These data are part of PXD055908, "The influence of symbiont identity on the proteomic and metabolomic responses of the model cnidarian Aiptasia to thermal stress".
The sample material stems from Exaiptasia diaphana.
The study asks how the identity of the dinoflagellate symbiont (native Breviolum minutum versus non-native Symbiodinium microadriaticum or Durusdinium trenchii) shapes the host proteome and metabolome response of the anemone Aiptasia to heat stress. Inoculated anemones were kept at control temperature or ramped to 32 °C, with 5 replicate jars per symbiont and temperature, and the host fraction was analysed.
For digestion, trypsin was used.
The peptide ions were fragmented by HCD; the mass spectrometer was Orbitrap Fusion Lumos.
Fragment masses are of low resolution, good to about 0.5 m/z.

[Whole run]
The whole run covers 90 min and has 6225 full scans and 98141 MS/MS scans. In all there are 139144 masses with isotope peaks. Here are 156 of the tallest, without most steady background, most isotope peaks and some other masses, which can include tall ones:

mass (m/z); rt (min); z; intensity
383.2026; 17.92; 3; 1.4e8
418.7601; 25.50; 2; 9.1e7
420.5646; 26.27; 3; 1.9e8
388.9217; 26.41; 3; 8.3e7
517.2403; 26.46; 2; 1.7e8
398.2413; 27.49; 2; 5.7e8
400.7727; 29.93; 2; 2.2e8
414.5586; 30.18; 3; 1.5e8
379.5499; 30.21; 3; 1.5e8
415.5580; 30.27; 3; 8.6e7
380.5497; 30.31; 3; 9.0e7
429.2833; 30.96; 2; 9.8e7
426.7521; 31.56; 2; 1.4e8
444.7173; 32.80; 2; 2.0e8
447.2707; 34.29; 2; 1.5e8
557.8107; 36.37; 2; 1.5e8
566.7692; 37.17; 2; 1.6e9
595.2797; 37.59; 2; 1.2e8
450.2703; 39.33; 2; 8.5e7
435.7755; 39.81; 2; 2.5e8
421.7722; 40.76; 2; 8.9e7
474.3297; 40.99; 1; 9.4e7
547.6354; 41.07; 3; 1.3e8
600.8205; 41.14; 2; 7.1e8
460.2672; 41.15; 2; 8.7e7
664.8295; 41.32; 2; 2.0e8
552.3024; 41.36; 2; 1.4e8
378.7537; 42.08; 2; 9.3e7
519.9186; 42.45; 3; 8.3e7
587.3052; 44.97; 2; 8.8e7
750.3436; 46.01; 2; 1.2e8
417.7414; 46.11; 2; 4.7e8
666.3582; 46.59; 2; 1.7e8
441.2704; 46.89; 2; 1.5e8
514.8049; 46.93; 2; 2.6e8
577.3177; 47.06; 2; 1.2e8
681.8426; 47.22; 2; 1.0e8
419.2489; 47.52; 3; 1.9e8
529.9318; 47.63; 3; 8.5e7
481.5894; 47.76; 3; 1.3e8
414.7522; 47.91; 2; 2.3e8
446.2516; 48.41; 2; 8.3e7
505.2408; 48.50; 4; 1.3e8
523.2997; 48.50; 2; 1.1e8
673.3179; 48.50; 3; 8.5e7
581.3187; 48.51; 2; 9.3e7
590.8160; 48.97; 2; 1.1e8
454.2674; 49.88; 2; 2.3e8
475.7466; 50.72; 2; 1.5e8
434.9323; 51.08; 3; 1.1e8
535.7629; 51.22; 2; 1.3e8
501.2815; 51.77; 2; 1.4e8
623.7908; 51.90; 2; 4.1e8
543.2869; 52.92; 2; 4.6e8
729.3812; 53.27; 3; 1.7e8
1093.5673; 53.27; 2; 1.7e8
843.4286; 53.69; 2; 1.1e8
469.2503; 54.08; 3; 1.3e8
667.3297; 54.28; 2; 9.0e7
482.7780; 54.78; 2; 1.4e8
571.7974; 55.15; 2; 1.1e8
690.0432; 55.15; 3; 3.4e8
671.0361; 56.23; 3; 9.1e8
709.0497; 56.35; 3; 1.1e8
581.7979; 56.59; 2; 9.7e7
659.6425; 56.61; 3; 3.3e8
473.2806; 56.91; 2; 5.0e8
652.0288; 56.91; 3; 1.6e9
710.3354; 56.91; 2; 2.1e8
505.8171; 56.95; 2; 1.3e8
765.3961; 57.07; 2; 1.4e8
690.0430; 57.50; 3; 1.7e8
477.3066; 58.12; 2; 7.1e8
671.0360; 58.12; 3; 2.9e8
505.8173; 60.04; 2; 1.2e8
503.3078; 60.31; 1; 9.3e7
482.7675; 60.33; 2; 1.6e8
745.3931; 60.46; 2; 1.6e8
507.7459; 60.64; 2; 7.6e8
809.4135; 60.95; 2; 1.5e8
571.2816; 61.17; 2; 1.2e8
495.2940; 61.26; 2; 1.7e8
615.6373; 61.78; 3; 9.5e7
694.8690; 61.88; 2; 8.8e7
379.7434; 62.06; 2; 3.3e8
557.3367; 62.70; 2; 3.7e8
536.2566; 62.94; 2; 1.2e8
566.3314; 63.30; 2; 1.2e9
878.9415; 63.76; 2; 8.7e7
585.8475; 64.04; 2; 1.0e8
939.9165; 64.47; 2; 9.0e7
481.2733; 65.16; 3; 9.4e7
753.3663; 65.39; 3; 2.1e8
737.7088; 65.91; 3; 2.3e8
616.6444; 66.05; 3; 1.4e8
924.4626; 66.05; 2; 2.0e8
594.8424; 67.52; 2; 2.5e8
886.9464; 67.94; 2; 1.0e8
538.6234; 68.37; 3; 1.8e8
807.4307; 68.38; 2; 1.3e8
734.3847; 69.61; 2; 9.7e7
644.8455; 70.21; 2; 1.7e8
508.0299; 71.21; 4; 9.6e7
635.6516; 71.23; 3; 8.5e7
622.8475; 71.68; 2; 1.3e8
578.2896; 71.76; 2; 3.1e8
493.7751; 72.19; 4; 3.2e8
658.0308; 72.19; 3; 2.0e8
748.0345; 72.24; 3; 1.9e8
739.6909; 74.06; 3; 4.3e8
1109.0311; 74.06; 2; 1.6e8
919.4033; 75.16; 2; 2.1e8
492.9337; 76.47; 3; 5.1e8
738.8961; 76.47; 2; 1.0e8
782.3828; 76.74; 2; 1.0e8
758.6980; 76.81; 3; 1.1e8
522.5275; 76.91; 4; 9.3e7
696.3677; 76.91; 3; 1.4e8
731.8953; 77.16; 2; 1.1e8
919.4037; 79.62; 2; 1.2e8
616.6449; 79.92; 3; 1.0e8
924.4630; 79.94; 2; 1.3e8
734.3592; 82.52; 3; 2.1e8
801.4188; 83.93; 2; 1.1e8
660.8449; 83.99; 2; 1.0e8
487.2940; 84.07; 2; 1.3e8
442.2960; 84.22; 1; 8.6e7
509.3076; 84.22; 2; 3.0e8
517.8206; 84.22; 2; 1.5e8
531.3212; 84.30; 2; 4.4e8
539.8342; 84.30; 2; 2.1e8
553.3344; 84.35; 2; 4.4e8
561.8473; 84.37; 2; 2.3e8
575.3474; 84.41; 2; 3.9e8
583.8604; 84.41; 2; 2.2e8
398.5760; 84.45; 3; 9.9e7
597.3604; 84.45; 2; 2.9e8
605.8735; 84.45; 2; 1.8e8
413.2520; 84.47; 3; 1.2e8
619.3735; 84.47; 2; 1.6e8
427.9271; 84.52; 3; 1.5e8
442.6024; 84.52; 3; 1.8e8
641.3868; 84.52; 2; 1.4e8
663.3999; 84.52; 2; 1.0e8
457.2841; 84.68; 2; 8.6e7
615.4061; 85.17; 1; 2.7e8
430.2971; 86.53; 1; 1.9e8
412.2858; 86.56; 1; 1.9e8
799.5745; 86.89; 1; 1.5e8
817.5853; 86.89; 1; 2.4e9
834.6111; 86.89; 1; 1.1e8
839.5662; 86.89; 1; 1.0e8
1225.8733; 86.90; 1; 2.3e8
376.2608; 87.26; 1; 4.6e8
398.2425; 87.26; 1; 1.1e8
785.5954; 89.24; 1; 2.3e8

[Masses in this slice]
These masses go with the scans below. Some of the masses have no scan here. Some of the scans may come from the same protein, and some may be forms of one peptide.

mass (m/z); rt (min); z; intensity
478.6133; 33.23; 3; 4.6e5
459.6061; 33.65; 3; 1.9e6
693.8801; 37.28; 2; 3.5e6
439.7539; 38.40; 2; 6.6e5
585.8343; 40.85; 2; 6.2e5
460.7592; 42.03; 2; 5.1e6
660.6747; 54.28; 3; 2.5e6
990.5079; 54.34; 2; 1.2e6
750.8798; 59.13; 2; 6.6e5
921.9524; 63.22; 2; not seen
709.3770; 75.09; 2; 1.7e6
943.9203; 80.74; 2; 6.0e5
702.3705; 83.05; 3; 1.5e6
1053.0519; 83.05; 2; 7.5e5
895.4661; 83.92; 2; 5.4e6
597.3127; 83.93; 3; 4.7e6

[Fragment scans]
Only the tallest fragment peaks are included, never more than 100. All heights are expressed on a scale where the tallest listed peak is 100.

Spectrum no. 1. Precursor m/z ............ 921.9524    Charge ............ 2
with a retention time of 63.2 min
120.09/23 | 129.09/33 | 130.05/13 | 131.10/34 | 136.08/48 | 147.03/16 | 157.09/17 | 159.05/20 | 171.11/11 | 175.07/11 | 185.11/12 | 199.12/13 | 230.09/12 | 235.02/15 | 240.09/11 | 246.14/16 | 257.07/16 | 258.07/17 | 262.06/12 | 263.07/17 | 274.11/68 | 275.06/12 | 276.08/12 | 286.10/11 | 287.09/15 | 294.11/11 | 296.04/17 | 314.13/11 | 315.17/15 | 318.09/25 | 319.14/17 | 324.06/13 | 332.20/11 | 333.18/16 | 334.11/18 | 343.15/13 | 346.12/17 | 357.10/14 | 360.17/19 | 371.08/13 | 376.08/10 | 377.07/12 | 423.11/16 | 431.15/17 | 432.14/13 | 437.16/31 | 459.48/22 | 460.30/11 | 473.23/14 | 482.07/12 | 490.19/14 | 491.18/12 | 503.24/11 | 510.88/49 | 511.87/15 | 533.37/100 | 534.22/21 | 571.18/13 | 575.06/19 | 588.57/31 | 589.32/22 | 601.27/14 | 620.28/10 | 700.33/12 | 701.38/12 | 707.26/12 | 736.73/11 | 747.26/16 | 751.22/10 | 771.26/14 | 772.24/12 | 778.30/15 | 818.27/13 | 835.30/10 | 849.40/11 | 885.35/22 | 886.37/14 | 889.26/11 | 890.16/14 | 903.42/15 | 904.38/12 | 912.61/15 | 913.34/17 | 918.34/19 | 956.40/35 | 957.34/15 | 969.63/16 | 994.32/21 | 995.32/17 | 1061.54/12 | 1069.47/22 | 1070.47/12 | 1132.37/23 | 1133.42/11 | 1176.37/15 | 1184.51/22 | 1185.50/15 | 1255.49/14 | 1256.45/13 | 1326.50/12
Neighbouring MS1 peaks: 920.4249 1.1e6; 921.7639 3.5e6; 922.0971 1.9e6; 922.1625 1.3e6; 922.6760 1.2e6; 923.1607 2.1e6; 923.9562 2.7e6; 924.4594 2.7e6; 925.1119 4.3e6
Sequence: QGDSEAADLANAVQLQGR
Reliability: 0.90
Other possibilities: nothing close
From: 60S ribosomal protein L13 (A0A913WS51)
Annotation: y1 = 175.07 | y3 = 360.17 | y4 = 473.23 | y5 = 601.27 | y6 = 700.33 | y7 = 771.26 | y8 = 885.35 | y9 = 956.40 | y10 = 1069.47 | y11 = 1184.51 | y12 = 1255.49 | y13 = 1326.50 | b4-NH3 = 371.08 | b6-NH3 = 571.18 | y8 M+1 = 886.37 | y9 M+1 = 957.34 | y10 M+1 = 1070.47 | y11 M+1 = 1185.50 | y12 M+1 = 1256.45

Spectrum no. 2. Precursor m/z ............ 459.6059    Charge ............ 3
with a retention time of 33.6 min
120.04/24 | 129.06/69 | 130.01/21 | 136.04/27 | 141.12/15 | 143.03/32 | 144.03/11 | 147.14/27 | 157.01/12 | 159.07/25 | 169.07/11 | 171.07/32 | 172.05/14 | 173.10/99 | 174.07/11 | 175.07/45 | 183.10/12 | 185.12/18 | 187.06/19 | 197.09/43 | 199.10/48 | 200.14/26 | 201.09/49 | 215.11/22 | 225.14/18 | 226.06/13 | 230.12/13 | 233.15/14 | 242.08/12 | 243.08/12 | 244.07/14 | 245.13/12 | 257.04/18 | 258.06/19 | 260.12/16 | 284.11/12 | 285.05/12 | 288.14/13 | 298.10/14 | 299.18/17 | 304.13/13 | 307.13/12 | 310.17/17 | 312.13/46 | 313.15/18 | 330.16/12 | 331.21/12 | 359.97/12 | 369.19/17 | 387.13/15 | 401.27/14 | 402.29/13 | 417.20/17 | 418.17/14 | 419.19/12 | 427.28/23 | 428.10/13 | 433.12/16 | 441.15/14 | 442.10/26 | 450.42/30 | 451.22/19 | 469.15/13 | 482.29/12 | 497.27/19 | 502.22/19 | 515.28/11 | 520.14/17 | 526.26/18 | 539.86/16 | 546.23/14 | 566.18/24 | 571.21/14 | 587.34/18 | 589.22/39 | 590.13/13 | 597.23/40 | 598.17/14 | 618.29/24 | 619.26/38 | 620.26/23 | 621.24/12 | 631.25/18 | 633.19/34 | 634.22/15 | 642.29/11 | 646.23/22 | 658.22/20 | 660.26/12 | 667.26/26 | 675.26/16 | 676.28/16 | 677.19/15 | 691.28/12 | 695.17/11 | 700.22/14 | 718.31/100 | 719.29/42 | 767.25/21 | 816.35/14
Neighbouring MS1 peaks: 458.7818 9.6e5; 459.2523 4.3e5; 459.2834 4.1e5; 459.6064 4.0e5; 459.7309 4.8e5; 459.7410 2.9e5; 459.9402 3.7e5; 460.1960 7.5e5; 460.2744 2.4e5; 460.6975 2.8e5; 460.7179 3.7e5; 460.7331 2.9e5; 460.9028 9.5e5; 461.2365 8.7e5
Sequence: KVAPTIGIAVDHR
Reliability: 0.95
Other possibilities: KAVPTIGIAVDHR (0.05)
The peaks leave doubt about the order of one residue pair.
From: 60S ribosomal protein L13 (A0A913WS51)
Annotation, assuming the first: y1 = 175.07 | y2 = 312.13 | y3 = 427.28 | y4 = 526.26 | y5 = 597.23 | y7 = 767.25 | y10(2+) = 539.86 | b3 = 299.18 | b5 = 497.27 | b7 = 667.26 | y5 M+1 = 598.17

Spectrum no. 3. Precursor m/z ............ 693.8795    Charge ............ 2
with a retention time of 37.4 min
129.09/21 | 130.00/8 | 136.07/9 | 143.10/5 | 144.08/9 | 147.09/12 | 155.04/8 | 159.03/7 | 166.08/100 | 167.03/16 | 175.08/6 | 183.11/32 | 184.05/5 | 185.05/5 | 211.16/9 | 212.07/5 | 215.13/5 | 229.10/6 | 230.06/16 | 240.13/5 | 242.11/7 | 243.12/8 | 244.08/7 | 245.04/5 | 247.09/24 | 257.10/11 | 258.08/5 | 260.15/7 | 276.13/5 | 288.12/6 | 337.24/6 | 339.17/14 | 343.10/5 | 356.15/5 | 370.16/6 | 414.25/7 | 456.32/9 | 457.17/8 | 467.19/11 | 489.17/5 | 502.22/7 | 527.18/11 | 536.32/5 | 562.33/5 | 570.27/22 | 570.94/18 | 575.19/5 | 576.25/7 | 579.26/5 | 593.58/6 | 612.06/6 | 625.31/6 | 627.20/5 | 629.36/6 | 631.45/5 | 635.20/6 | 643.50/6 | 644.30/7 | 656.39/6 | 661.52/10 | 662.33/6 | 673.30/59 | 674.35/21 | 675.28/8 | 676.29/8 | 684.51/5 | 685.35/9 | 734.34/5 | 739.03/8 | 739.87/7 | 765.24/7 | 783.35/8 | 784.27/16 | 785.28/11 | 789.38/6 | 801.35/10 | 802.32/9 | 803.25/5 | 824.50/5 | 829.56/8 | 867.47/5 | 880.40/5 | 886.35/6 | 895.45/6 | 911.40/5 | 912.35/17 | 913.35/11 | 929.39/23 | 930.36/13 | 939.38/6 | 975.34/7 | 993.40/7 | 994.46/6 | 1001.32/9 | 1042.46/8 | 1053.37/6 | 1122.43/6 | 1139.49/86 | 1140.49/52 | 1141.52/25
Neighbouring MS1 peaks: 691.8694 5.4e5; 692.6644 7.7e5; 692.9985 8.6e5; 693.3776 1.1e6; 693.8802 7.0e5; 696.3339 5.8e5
Sequence: VM[+15.9949]PIQQPSTQIK as its M+1 isotope
Reliability: 0.99
Other possibilities: nothing close
From: 60S ribosomal protein L13 (A0A913WS51)
Annotation: y1 = 147.09 | y2 = 260.15 | y4 = 489.17 | y5 = 576.25 | y6 = 673.30 | y7 = 801.35 | y8 = 929.39 | y9 = 1042.46 | y10 = 1139.49 | y10(2+) = 570.27 | b2 = 247.09 | y1-H2O = 129.09 | y2-H2O = 242.11 | y2-NH3 = 243.12 | y3-H2O = 370.16 | y7-H2O = 783.35 | y7-NH3 = 784.27 | y8-H2O = 911.40 | y8-NH3 = 912.35 | y8-H2O(2+) = 456.32 | b2-H2O = 229.10 | b8-NH3 = 880.40 | y6 M+1 = 674.35 | y7-NH3 M+1 = 785.28 | y8-NH3 M+1 = 913.35 | y8 M+1 = 930.36 | y10 M+1 = 1140.49

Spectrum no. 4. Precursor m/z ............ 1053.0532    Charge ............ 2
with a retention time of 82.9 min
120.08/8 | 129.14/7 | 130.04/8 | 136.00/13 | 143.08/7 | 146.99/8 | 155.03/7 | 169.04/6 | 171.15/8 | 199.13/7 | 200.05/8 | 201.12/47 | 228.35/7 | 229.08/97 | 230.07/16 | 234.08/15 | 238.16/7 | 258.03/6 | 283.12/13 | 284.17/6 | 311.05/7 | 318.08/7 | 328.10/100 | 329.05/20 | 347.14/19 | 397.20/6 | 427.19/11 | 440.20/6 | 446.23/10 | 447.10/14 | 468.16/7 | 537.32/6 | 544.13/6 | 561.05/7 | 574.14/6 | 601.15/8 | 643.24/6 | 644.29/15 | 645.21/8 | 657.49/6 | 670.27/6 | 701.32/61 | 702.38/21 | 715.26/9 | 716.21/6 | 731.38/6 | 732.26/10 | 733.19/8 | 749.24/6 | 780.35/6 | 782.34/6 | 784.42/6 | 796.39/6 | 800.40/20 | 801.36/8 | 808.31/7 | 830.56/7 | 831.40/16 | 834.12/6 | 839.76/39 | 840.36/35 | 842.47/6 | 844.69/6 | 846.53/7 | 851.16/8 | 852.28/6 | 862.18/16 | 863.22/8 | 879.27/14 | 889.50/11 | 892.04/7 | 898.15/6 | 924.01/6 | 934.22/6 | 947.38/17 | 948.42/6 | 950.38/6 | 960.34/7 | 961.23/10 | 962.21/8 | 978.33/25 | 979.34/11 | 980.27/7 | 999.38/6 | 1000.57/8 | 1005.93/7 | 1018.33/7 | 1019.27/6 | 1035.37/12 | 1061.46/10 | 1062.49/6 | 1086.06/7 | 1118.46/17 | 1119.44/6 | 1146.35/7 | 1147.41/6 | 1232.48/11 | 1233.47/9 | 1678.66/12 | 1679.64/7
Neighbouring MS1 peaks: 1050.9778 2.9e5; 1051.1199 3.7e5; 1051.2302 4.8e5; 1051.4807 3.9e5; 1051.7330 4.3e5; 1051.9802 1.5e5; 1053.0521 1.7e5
Sequence: DIVVPGYENGNFVGPTVLSK
Reliability: 0.99
Other possibilities: nothing close
From: methylmalonate-semialdehyde dehydrogenase (CoA acylating) (A0A913X591)
Annotation: y1 = 146.99 | y2 = 234.08 | y3 = 347.14 | y4 = 446.23 | y6 = 644.29 | y7 = 701.32 | y8 = 800.40 | y9 = 947.38 | y10 = 1061.46 | y11 = 1118.46 | y12 = 1232.48 | y16 = 1678.66 | y16(2+) = 839.76 | y17(2+) = 889.50 | b2 = 229.08 | b3 = 328.10 | b4 = 427.19 | y1-NH3 = 130.04 | b3-NH3 = 311.05 | a2 = 201.12 | immonium F = 120.08 | immonium Y = 136.00 | y6 M+1 = 645.21 | y7 M+1 = 702.38 | y8 M+1 = 801.36 | y9 M+1 = 948.42 | y10 M+1 = 1062.49 | y11 M+1 = 1119.44 | y12 M+1 = 1233.47 | y16 M+1 = 1679.64

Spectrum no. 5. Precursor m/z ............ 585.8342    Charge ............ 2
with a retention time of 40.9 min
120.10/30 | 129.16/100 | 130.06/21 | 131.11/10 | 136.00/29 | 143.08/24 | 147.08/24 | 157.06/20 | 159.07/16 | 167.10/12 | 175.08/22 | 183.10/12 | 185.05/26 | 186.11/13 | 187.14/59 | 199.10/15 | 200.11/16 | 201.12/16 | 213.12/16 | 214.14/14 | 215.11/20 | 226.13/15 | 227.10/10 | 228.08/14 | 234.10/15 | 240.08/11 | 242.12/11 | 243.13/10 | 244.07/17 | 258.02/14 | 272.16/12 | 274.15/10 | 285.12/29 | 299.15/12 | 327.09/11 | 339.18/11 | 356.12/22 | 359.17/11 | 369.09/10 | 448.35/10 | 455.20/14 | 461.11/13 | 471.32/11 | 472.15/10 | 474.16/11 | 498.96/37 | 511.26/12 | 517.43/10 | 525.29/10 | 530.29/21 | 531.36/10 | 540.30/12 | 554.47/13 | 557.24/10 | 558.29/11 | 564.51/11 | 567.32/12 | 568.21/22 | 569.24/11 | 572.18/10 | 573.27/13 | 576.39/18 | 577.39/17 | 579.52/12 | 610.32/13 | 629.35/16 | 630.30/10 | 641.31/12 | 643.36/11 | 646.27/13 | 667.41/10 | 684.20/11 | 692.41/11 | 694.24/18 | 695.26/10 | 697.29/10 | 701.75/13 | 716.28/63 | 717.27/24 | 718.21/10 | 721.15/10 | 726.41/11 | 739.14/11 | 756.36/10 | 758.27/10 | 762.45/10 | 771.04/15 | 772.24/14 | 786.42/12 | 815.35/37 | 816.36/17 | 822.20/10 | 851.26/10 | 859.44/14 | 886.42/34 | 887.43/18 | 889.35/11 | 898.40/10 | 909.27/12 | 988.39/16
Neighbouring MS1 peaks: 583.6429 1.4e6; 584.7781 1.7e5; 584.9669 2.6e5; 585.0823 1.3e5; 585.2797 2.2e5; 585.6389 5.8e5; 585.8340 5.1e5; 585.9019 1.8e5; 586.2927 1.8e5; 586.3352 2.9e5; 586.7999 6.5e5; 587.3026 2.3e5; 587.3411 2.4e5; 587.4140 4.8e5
Sequence: GVQAVSVNIQR
Reliability: 0.99
Other possibilities: nothing close
From: ShKT domain-containing protein (A0A913XW18)
Annotation: y1 = 175.08 | y4 = 530.29 | y5 = 629.35 | y6 = 716.28 | y7 = 815.35 | y8 = 886.42 | b2 = 157.06 | b3 = 285.12 | b4 = 356.12 | b5 = 455.20 | b7 = 641.31 | b4-NH3 = 339.18 | a2 = 129.16 | y4 M+1 = 531.36 | y6 M+1 = 717.27 | y7 M+1 = 816.36 | y8 M+1 = 887.43

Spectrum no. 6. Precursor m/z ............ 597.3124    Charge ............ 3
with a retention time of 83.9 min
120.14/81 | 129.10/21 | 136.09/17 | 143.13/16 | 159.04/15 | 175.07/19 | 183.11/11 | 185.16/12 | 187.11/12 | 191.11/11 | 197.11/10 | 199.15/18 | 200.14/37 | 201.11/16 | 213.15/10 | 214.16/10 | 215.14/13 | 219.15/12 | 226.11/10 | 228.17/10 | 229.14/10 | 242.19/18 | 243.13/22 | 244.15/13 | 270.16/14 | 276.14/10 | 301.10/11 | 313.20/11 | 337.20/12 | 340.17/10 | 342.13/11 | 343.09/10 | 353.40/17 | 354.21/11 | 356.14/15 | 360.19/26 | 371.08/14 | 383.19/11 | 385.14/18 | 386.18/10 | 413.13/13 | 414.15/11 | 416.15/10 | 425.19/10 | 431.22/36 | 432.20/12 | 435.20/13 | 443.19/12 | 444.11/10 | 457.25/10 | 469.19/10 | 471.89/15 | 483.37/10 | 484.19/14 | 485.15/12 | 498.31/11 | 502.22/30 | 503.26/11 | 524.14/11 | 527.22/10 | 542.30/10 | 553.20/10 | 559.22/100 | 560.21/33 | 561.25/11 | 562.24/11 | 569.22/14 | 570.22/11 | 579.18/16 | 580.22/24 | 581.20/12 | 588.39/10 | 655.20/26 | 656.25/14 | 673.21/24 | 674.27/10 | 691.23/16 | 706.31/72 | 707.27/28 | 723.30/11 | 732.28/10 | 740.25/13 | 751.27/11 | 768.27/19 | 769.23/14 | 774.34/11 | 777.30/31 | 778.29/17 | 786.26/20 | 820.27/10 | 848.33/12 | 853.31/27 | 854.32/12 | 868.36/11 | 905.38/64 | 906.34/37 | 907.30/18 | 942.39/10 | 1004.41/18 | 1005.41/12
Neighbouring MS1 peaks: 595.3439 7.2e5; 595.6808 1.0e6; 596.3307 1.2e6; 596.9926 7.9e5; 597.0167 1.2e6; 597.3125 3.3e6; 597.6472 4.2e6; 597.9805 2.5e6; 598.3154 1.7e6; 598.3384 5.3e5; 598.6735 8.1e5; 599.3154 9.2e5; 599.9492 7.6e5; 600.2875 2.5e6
Sequence: ESTINQLVGAAFGAAGQR
Reliability: 0.99
Other possibilities: nothing close
From: methylmalonate-semialdehyde dehydrogenase (CoA acylating) (A0A913X591)
Annotation: y1 = 175.07 | y3 = 360.19 | y4 = 431.22 | y5 = 502.22 | y6 = 559.22 | y7 = 706.31 | y8 = 777.30 | y9 = 848.33 | y10 = 905.38 | y11 = 1004.41 | b6 = 673.21 | b7 = 786.26 | b9 = 942.39 | b9(2+) = 471.89 | y3-H2O = 342.13 | y5-H2O = 484.19 | b5-H2O = 527.22 | b6-H2O = 655.20 | b8-NH3 = 868.36 | b4-H2O or y4-H2O = 413.13 | immonium F = 120.14 | y4 M+1 = 432.20 | y5 M+1 = 503.26 | y6 M+1 = 560.21 | b6 M+1 = 674.27 | y7 M+1 = 707.27 | y8 M+1 = 778.29 | y10 M+1 = 906.34 | y11 M+1 = 1005.41

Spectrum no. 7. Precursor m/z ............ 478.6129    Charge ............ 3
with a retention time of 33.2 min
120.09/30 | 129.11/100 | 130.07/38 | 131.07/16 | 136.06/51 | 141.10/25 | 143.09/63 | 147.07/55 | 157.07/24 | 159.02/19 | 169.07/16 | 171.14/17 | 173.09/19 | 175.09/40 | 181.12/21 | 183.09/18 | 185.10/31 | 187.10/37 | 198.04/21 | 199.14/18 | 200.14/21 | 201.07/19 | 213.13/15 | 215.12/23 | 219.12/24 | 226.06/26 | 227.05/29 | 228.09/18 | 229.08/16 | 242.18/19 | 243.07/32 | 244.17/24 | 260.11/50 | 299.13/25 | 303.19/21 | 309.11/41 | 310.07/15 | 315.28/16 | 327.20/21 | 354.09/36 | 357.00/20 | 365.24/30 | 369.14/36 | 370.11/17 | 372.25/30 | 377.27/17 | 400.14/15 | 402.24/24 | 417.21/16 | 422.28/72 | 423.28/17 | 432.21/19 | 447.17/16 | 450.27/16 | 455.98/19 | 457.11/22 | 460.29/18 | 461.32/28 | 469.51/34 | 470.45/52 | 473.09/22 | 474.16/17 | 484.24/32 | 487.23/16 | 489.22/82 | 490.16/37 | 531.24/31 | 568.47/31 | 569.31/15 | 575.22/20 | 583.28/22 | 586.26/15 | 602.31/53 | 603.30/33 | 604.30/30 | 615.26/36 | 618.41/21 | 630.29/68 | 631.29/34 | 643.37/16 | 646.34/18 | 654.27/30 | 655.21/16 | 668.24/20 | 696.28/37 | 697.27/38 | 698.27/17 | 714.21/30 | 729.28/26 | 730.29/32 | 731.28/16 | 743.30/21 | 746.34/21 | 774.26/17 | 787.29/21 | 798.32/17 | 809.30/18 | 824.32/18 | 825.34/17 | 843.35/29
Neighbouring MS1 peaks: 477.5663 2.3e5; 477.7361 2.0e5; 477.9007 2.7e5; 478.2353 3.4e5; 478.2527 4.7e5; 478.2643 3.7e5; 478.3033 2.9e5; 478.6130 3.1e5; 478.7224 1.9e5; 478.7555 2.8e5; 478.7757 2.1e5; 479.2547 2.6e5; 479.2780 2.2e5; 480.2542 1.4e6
Against scan 2, this peptide measures about 57.02 Da heavier. Recurring here: scan 2's b3 and y1. Moved by the same mass: scan 2's y2 to 369.14, y3 to 484.24, y4 to 583.28, y5 to 654.27, y7 to 824.32.
Sequence: KVAPTIGIAVDH[+57.0215]R
Reliability: 0.90
Other possibilities: nothing close
From: 60S ribosomal protein L13 (A0A913WS51)
Annotation: y1 = 175.09 | y2 = 369.14 | y3 = 484.24 | y4 = 583.28 | y5 = 654.27 | y7 = 824.32 | y8(2+) = 469.51 | y10(2+) = 568.47 | b3 = 299.13 | b12(2+) = 630.29 | a2 = 200.14 | y5 M+1 = 655.21

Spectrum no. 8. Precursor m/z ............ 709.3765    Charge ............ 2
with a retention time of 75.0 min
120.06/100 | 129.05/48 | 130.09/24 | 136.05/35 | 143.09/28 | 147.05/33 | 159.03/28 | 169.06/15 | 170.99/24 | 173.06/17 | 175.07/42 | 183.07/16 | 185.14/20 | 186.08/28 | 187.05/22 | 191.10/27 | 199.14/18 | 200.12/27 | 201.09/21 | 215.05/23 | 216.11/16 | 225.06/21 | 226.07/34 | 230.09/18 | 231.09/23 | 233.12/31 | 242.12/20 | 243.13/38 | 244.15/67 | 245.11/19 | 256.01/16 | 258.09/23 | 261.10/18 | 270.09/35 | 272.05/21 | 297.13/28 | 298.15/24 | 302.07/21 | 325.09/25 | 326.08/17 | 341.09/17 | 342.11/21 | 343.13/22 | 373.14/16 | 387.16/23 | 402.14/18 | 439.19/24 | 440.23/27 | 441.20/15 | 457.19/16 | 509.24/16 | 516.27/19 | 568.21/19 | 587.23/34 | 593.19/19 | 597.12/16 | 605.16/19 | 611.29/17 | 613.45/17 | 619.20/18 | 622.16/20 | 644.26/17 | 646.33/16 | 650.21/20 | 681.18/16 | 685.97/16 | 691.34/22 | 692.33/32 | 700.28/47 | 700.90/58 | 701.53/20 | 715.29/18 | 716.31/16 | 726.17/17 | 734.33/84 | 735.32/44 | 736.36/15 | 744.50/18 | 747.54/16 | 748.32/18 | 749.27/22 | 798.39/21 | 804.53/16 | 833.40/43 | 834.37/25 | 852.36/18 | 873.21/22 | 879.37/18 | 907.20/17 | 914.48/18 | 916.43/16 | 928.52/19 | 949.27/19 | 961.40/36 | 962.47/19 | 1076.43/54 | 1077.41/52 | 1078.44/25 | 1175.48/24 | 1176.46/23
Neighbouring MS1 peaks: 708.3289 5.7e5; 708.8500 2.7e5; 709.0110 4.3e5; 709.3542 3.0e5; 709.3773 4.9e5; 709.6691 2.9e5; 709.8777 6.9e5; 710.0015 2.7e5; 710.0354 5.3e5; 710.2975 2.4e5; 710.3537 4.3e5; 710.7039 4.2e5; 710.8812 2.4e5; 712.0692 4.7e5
Sequence: QNVDQVFAEIVR
Reliability: 0.99
Other possibilities: nothing close
From: small monomeric GTPase (A0A913XQX9)
Annotation: y1 = 175.07 | y3 = 387.16 | y4 = 516.27 | y5 = 587.23 | y6 = 734.33 | y7 = 833.40 | y8 = 961.40 | y9 = 1076.43 | y10 = 1175.48 | b2 = 243.13 | b3 = 342.11 | b4 = 457.19 | b2-H2O = 225.06 | b2-NH3 = 226.07 | b3-NH3 = 325.09 | b4-H2O = 439.19 | b5-NH3 = 568.21 | a2 = 215.05 | parent-H2O(2+) = 700.28 | immonium F = 120.06 | y6 M+1 = 735.32 | y7 M+1 = 834.37 | y8 M+1 = 962.47

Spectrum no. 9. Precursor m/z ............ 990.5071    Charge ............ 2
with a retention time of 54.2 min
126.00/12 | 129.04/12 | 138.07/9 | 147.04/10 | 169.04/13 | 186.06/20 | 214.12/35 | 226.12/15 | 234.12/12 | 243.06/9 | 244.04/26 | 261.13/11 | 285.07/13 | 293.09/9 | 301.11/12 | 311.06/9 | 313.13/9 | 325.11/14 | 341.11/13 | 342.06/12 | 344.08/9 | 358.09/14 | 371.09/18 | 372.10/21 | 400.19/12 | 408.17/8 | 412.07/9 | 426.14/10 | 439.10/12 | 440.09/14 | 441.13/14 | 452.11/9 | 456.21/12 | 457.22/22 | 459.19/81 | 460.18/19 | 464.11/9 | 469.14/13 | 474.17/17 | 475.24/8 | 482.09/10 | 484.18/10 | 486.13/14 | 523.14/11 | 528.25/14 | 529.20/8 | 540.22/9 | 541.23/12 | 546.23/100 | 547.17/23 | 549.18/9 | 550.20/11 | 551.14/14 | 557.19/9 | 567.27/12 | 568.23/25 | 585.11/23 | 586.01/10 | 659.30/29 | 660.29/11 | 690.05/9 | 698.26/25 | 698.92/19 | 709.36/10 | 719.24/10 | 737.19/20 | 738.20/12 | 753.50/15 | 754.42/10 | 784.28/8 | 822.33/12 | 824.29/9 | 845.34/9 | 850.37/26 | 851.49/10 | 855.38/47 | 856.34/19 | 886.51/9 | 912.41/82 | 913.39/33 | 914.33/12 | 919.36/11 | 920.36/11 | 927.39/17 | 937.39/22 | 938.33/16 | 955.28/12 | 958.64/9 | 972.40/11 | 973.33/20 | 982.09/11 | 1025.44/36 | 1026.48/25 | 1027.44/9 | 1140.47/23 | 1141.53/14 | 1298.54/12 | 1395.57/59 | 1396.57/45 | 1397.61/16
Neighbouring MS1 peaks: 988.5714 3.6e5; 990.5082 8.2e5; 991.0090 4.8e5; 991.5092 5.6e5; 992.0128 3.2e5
Sequence: VNAGDQPGTDLGPVISPQSK
Reliability: 0.99
Other possibilities: nothing close
From: methylmalonate-semialdehyde dehydrogenase (CoA acylating) (A0A913X591)
Annotation: y1 = 147.04 | y2 = 234.12 | y4 = 459.19 | y5 = 546.23 | y6 = 659.30 | y8 = 855.38 | y9 = 912.41 | y10 = 1025.44 | y11 = 1140.47 | y13 = 1298.54 | y14 = 1395.57 | b2 = 214.12 | b3 = 285.07 | b5 = 457.22 | b6 = 585.11 | b10 = 955.28 | y1-H2O = 129.04 | y3-H2O = 344.08 | b4-NH3 = 325.11 | b5-H2O = 439.10 | b5-NH3 = 440.09 | b6-H2O = 567.27 | b6-NH3 = 568.23 | b9-H2O = 822.33 | b10-H2O = 937.39 | a2 = 186.06 | a6 = 557.19 | y4 M+1 = 460.18 | y5 M+1 = 547.17 | b6 M+1 = 586.01 | y6 M+1 = 660.29 | y8 M+1 = 856.34 | y9 M+1 = 913.39 | y10 M+1 = 1026.48 | y11 M+1 = 1141.53 | y14 M+1 = 1396.57

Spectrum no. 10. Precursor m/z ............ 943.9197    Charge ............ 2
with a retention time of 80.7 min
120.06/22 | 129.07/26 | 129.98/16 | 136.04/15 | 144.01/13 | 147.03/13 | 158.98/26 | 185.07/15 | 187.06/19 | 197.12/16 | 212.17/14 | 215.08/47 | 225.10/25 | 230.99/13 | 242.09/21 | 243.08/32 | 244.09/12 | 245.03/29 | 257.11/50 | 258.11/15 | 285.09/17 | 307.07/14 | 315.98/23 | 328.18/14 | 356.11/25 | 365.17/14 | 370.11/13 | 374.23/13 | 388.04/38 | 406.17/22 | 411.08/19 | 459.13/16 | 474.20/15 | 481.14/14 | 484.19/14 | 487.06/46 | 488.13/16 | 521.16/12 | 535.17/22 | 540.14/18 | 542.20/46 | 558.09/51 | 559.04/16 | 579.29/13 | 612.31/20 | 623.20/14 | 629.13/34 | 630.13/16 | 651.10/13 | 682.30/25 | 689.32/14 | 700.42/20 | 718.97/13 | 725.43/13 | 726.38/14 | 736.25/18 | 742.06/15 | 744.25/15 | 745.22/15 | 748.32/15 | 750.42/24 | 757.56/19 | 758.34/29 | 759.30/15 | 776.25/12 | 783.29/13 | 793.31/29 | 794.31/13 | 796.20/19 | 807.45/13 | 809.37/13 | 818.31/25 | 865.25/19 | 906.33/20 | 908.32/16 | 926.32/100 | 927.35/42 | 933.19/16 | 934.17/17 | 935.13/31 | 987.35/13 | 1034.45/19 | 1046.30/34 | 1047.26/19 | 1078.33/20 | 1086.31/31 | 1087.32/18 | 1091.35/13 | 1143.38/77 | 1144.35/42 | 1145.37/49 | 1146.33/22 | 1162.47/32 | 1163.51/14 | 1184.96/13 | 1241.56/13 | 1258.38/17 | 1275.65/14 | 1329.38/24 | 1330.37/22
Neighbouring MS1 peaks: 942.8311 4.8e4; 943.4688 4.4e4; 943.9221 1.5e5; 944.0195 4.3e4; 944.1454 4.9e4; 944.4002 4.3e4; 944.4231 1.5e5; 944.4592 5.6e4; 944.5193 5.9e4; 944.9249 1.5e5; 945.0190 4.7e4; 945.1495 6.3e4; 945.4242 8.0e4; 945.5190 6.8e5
Sequence: ELADEWGC[+57.0215]PFFETSAK
Reliability: 0.99
Other possibilities: nothing close
From: small monomeric GTPase (A0A913XQX9)
Annotation: y1 = 147.03 | y4 = 406.17 | y5 = 535.17 | y6 = 682.30 | y8 = 926.32 | y9 = 1086.31 | y10 = 1143.38 | y11 = 1329.38 | b2 = 243.08 | b5 = 558.09 | b6 = 744.25 | y8-H2O = 908.32 | b2-H2O = 225.10 | b4-H2O = 411.08 | b5-H2O = 540.14 | b7-H2O = 783.29 | a2 = 215.08 | parent-H2O(2+) = 935.13 | immonium F = 120.06 | immonium W = 158.98 | b5 M+1 = 559.04 | y8 M+1 = 927.35 | y9 M+1 = 1087.32 | y10 M+1 = 1144.35 | y11 M+1 = 1330.37

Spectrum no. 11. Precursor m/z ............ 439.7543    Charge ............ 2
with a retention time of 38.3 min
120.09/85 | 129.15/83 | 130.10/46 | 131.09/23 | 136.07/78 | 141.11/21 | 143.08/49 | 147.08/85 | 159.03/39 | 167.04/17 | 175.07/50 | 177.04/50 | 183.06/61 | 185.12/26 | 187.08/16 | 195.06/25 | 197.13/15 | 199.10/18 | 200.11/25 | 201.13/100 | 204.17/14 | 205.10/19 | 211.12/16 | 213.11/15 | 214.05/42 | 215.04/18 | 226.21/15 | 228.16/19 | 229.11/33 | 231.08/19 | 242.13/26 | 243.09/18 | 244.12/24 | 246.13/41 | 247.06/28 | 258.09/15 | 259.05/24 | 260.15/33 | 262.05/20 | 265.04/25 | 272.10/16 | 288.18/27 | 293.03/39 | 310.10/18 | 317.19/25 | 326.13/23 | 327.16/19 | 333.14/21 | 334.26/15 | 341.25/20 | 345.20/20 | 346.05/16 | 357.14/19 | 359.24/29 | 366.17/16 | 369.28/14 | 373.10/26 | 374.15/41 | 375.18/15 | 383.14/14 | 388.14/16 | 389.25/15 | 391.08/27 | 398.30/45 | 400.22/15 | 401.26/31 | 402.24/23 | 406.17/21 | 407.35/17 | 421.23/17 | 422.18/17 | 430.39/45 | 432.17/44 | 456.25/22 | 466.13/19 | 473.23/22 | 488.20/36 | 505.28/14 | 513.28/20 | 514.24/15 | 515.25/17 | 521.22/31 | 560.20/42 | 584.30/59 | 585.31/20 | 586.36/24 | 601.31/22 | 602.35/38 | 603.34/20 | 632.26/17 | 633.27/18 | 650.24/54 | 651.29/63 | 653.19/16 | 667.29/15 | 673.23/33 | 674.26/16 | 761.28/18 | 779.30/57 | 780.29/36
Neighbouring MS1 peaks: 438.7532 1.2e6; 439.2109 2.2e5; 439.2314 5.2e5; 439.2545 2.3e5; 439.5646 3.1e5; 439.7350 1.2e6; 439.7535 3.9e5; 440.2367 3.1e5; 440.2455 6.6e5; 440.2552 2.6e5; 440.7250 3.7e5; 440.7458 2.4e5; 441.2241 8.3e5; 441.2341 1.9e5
Sequence: EYLQVVK
Reliability: 0.90
Other possibilities: nothing close
From: thiopurine S-methyltransferase (A0A913XT68)
Annotation: y1 = 147.08 | y2 = 246.13 | y3 = 345.20 | y4 = 473.23 | y5 = 586.36 | b2 = 293.03 | b3 = 406.17 | b5 = 633.27 | y1-H2O = 129.15 | y2-H2O = 228.16 | b3-H2O = 388.14 | a2 = 265.04 | immonium Y = 136.07

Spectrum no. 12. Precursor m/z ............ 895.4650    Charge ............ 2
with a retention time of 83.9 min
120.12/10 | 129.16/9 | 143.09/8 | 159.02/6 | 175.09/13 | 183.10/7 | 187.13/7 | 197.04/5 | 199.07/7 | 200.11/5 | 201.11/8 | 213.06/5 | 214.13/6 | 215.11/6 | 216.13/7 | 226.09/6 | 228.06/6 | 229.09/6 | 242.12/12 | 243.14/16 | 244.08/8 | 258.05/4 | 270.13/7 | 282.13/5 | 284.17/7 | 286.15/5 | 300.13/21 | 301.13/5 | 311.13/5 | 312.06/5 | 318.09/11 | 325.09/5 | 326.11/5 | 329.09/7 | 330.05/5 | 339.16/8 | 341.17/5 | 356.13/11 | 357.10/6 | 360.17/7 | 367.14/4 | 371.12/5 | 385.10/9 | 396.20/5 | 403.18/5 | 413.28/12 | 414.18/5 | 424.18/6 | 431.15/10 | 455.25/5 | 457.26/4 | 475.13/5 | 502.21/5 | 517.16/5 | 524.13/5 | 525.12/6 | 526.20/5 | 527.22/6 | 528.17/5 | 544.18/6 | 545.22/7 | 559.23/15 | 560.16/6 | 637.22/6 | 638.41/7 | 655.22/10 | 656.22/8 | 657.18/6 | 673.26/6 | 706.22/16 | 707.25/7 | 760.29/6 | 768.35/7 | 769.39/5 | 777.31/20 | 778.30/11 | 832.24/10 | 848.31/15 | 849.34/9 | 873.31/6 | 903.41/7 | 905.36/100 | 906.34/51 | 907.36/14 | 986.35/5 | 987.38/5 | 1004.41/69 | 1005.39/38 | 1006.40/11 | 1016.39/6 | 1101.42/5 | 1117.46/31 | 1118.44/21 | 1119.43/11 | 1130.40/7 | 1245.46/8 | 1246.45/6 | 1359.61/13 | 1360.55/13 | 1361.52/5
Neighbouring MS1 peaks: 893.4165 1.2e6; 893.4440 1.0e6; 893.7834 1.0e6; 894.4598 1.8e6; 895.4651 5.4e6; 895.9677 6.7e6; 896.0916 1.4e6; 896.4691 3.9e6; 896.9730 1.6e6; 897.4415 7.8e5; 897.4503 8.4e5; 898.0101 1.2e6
The same neutral mass as scan 6, in a different charge state and at about the same time. Recurring here: that scan's y3, y5, y6, y7, y8, y9, y10 and y11.
Sequence: ESTINQLVGAAFGAAGQR
Reliability: 0.99
Other possibilities: nothing close
From: methylmalonate-semialdehyde dehydrogenase (CoA acylating) (A0A913X591)
Annotation: y1 = 175.09 | y3 = 360.17 | y5 = 502.21 | y6 = 559.23 | y7 = 706.22 | y8 = 777.31 | y9 = 848.31 | y10 = 905.36 | y11 = 1004.41 | y12 = 1117.46 | y13 = 1245.46 | b3 = 318.09 | b5 = 545.22 | b6 = 673.26 | y2-NH3 = 286.15 | y8-NH3 = 760.29 | b2-H2O = 199.07 | b3-H2O = 300.13 | b5-H2O = 527.22 | b6-H2O = 655.22 | b7-H2O = 768.35 | a4 = 403.18 | a5 = 517.16 | b4 or y4 = 431.15 | y14 or b14 = 1359.61 | immonium F = 120.12 | y6 M+1 = 560.16 | y7 M+1 = 707.25 | y8 M+1 = 778.30 | y9 M+1 = 849.34 | y10 M+1 = 906.34 | y11 M+1 = 1005.39 | y12 M+1 = 1118.44 | y13 M+1 = 1246.45

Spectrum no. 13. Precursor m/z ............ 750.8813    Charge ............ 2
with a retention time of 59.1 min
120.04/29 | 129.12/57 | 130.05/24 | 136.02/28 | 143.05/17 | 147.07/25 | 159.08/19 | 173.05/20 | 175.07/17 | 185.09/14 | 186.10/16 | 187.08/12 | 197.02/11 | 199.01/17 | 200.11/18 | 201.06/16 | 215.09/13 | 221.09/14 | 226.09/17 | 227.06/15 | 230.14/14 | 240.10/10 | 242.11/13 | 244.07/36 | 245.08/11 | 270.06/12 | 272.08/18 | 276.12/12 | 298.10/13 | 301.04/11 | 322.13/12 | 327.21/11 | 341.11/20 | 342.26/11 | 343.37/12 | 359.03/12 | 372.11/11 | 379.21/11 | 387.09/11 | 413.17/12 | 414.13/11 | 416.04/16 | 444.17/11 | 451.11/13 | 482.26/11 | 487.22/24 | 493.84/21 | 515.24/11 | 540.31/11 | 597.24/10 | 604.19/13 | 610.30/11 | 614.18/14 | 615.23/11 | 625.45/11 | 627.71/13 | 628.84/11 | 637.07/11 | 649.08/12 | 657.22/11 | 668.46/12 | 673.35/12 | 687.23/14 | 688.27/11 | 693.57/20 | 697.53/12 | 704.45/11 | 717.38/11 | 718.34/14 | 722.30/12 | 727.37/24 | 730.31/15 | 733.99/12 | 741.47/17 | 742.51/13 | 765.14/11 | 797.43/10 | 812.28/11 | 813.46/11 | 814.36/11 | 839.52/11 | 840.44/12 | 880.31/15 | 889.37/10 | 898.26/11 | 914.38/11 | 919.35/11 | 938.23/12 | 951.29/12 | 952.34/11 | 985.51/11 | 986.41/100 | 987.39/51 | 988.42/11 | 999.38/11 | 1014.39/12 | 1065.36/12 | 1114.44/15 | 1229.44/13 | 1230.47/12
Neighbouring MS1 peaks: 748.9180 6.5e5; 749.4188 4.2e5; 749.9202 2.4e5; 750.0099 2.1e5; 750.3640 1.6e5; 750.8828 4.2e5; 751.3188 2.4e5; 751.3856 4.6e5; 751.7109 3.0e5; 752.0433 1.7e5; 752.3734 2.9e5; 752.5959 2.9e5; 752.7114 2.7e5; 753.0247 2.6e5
Sequence: DGVDGAPSESVNILK
Reliability: 0.99
Other possibilities: nothing close
From: HP domain-containing protein (A0A913YGP2)
Annotation: y1 = 147.07 | y6 = 673.35 | y8 = 889.37 | y9 = 986.41 | b2 = 173.05 | b3 = 272.08 | b4 = 387.09 | b5 = 444.17 | b6 = 515.24 | b11 = 1014.39 | y1-H2O = 129.12 | y2-H2O = 242.11 | a3 = 244.07 | y4 or a6 = 487.22 | y9 M+1 = 987.39

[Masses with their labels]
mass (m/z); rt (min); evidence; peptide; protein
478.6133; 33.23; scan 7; KVAPTIGIAVDH[+57.0215]R; 60S ribosomal protein L13 (A0A913WS51)
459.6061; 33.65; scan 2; KVAPTIGIAVDHR; 60S ribosomal protein L13 (A0A913WS51)
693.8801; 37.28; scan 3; VM[+15.9949]PIQQPSTQIK as its M+1 isotope; 60S ribosomal protein L13 (A0A913WS51)
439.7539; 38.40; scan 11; EYLQVVK; thiopurine S-methyltransferase (A0A913XT68)
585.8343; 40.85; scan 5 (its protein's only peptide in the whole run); GVQAVSVNIQR; ShKT domain-containing protein (A0A913XW18) (rests on one peptide)
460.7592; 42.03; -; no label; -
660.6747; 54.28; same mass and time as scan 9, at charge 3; VNAGDQPGTDLGPVISPQSK; methylmalonate-semialdehyde dehydrogenase (CoA acylating) (A0A913X591)
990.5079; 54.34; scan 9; VNAGDQPGTDLGPVISPQSK; methylmalonate-semialdehyde dehydrogenase (CoA acylating) (A0A913X591)
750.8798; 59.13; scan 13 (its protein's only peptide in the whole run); DGVDGAPSESVNILK; HP domain-containing protein (A0A913YGP2) (rests on one peptide)
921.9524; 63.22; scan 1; QGDSEAADLANAVQLQGR; 60S ribosomal protein L13 (A0A913WS51)
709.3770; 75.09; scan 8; QNVDQVFAEIVR; small monomeric GTPase (A0A913XQX9)
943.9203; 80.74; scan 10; ELADEWGC[+57.0215]PFFETSAK; small monomeric GTPase (A0A913XQX9)
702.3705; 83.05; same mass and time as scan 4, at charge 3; DIVVPGYENGNFVGPTVLSK; methylmalonate-semialdehyde dehydrogenase (CoA acylating) (A0A913X591)
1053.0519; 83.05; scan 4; DIVVPGYENGNFVGPTVLSK; methylmalonate-semialdehyde dehydrogenase (CoA acylating) (A0A913X591)
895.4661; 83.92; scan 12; ESTINQLVGAAFGAAGQR; methylmalonate-semialdehyde dehydrogenase (CoA acylating) (A0A913X591)
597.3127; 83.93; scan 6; ESTINQLVGAAFGAAGQR; methylmalonate-semialdehyde dehydrogenase (CoA acylating) (A0A913X591)

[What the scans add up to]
- Scans 1, 2, 3 and 7: 3 peptides of 60S ribosomal protein L13 (A0A913WS51). These scans cover residues 89-101 and 136-165 of its 211 residues.
- Scans 4, 6, 9 and 12: 3 peptides of methylmalonate-semialdehyde dehydrogenase (CoA acylating) (A0A913X591). These scans cover residues 287-304, 333-352 and 375-394 of its 523 residues.
- Scans 8 and 10: 2 peptides of small monomeric GTPase (A0A913XQX9). These scans cover residues 137-152 and 155-166 of its 185 residues.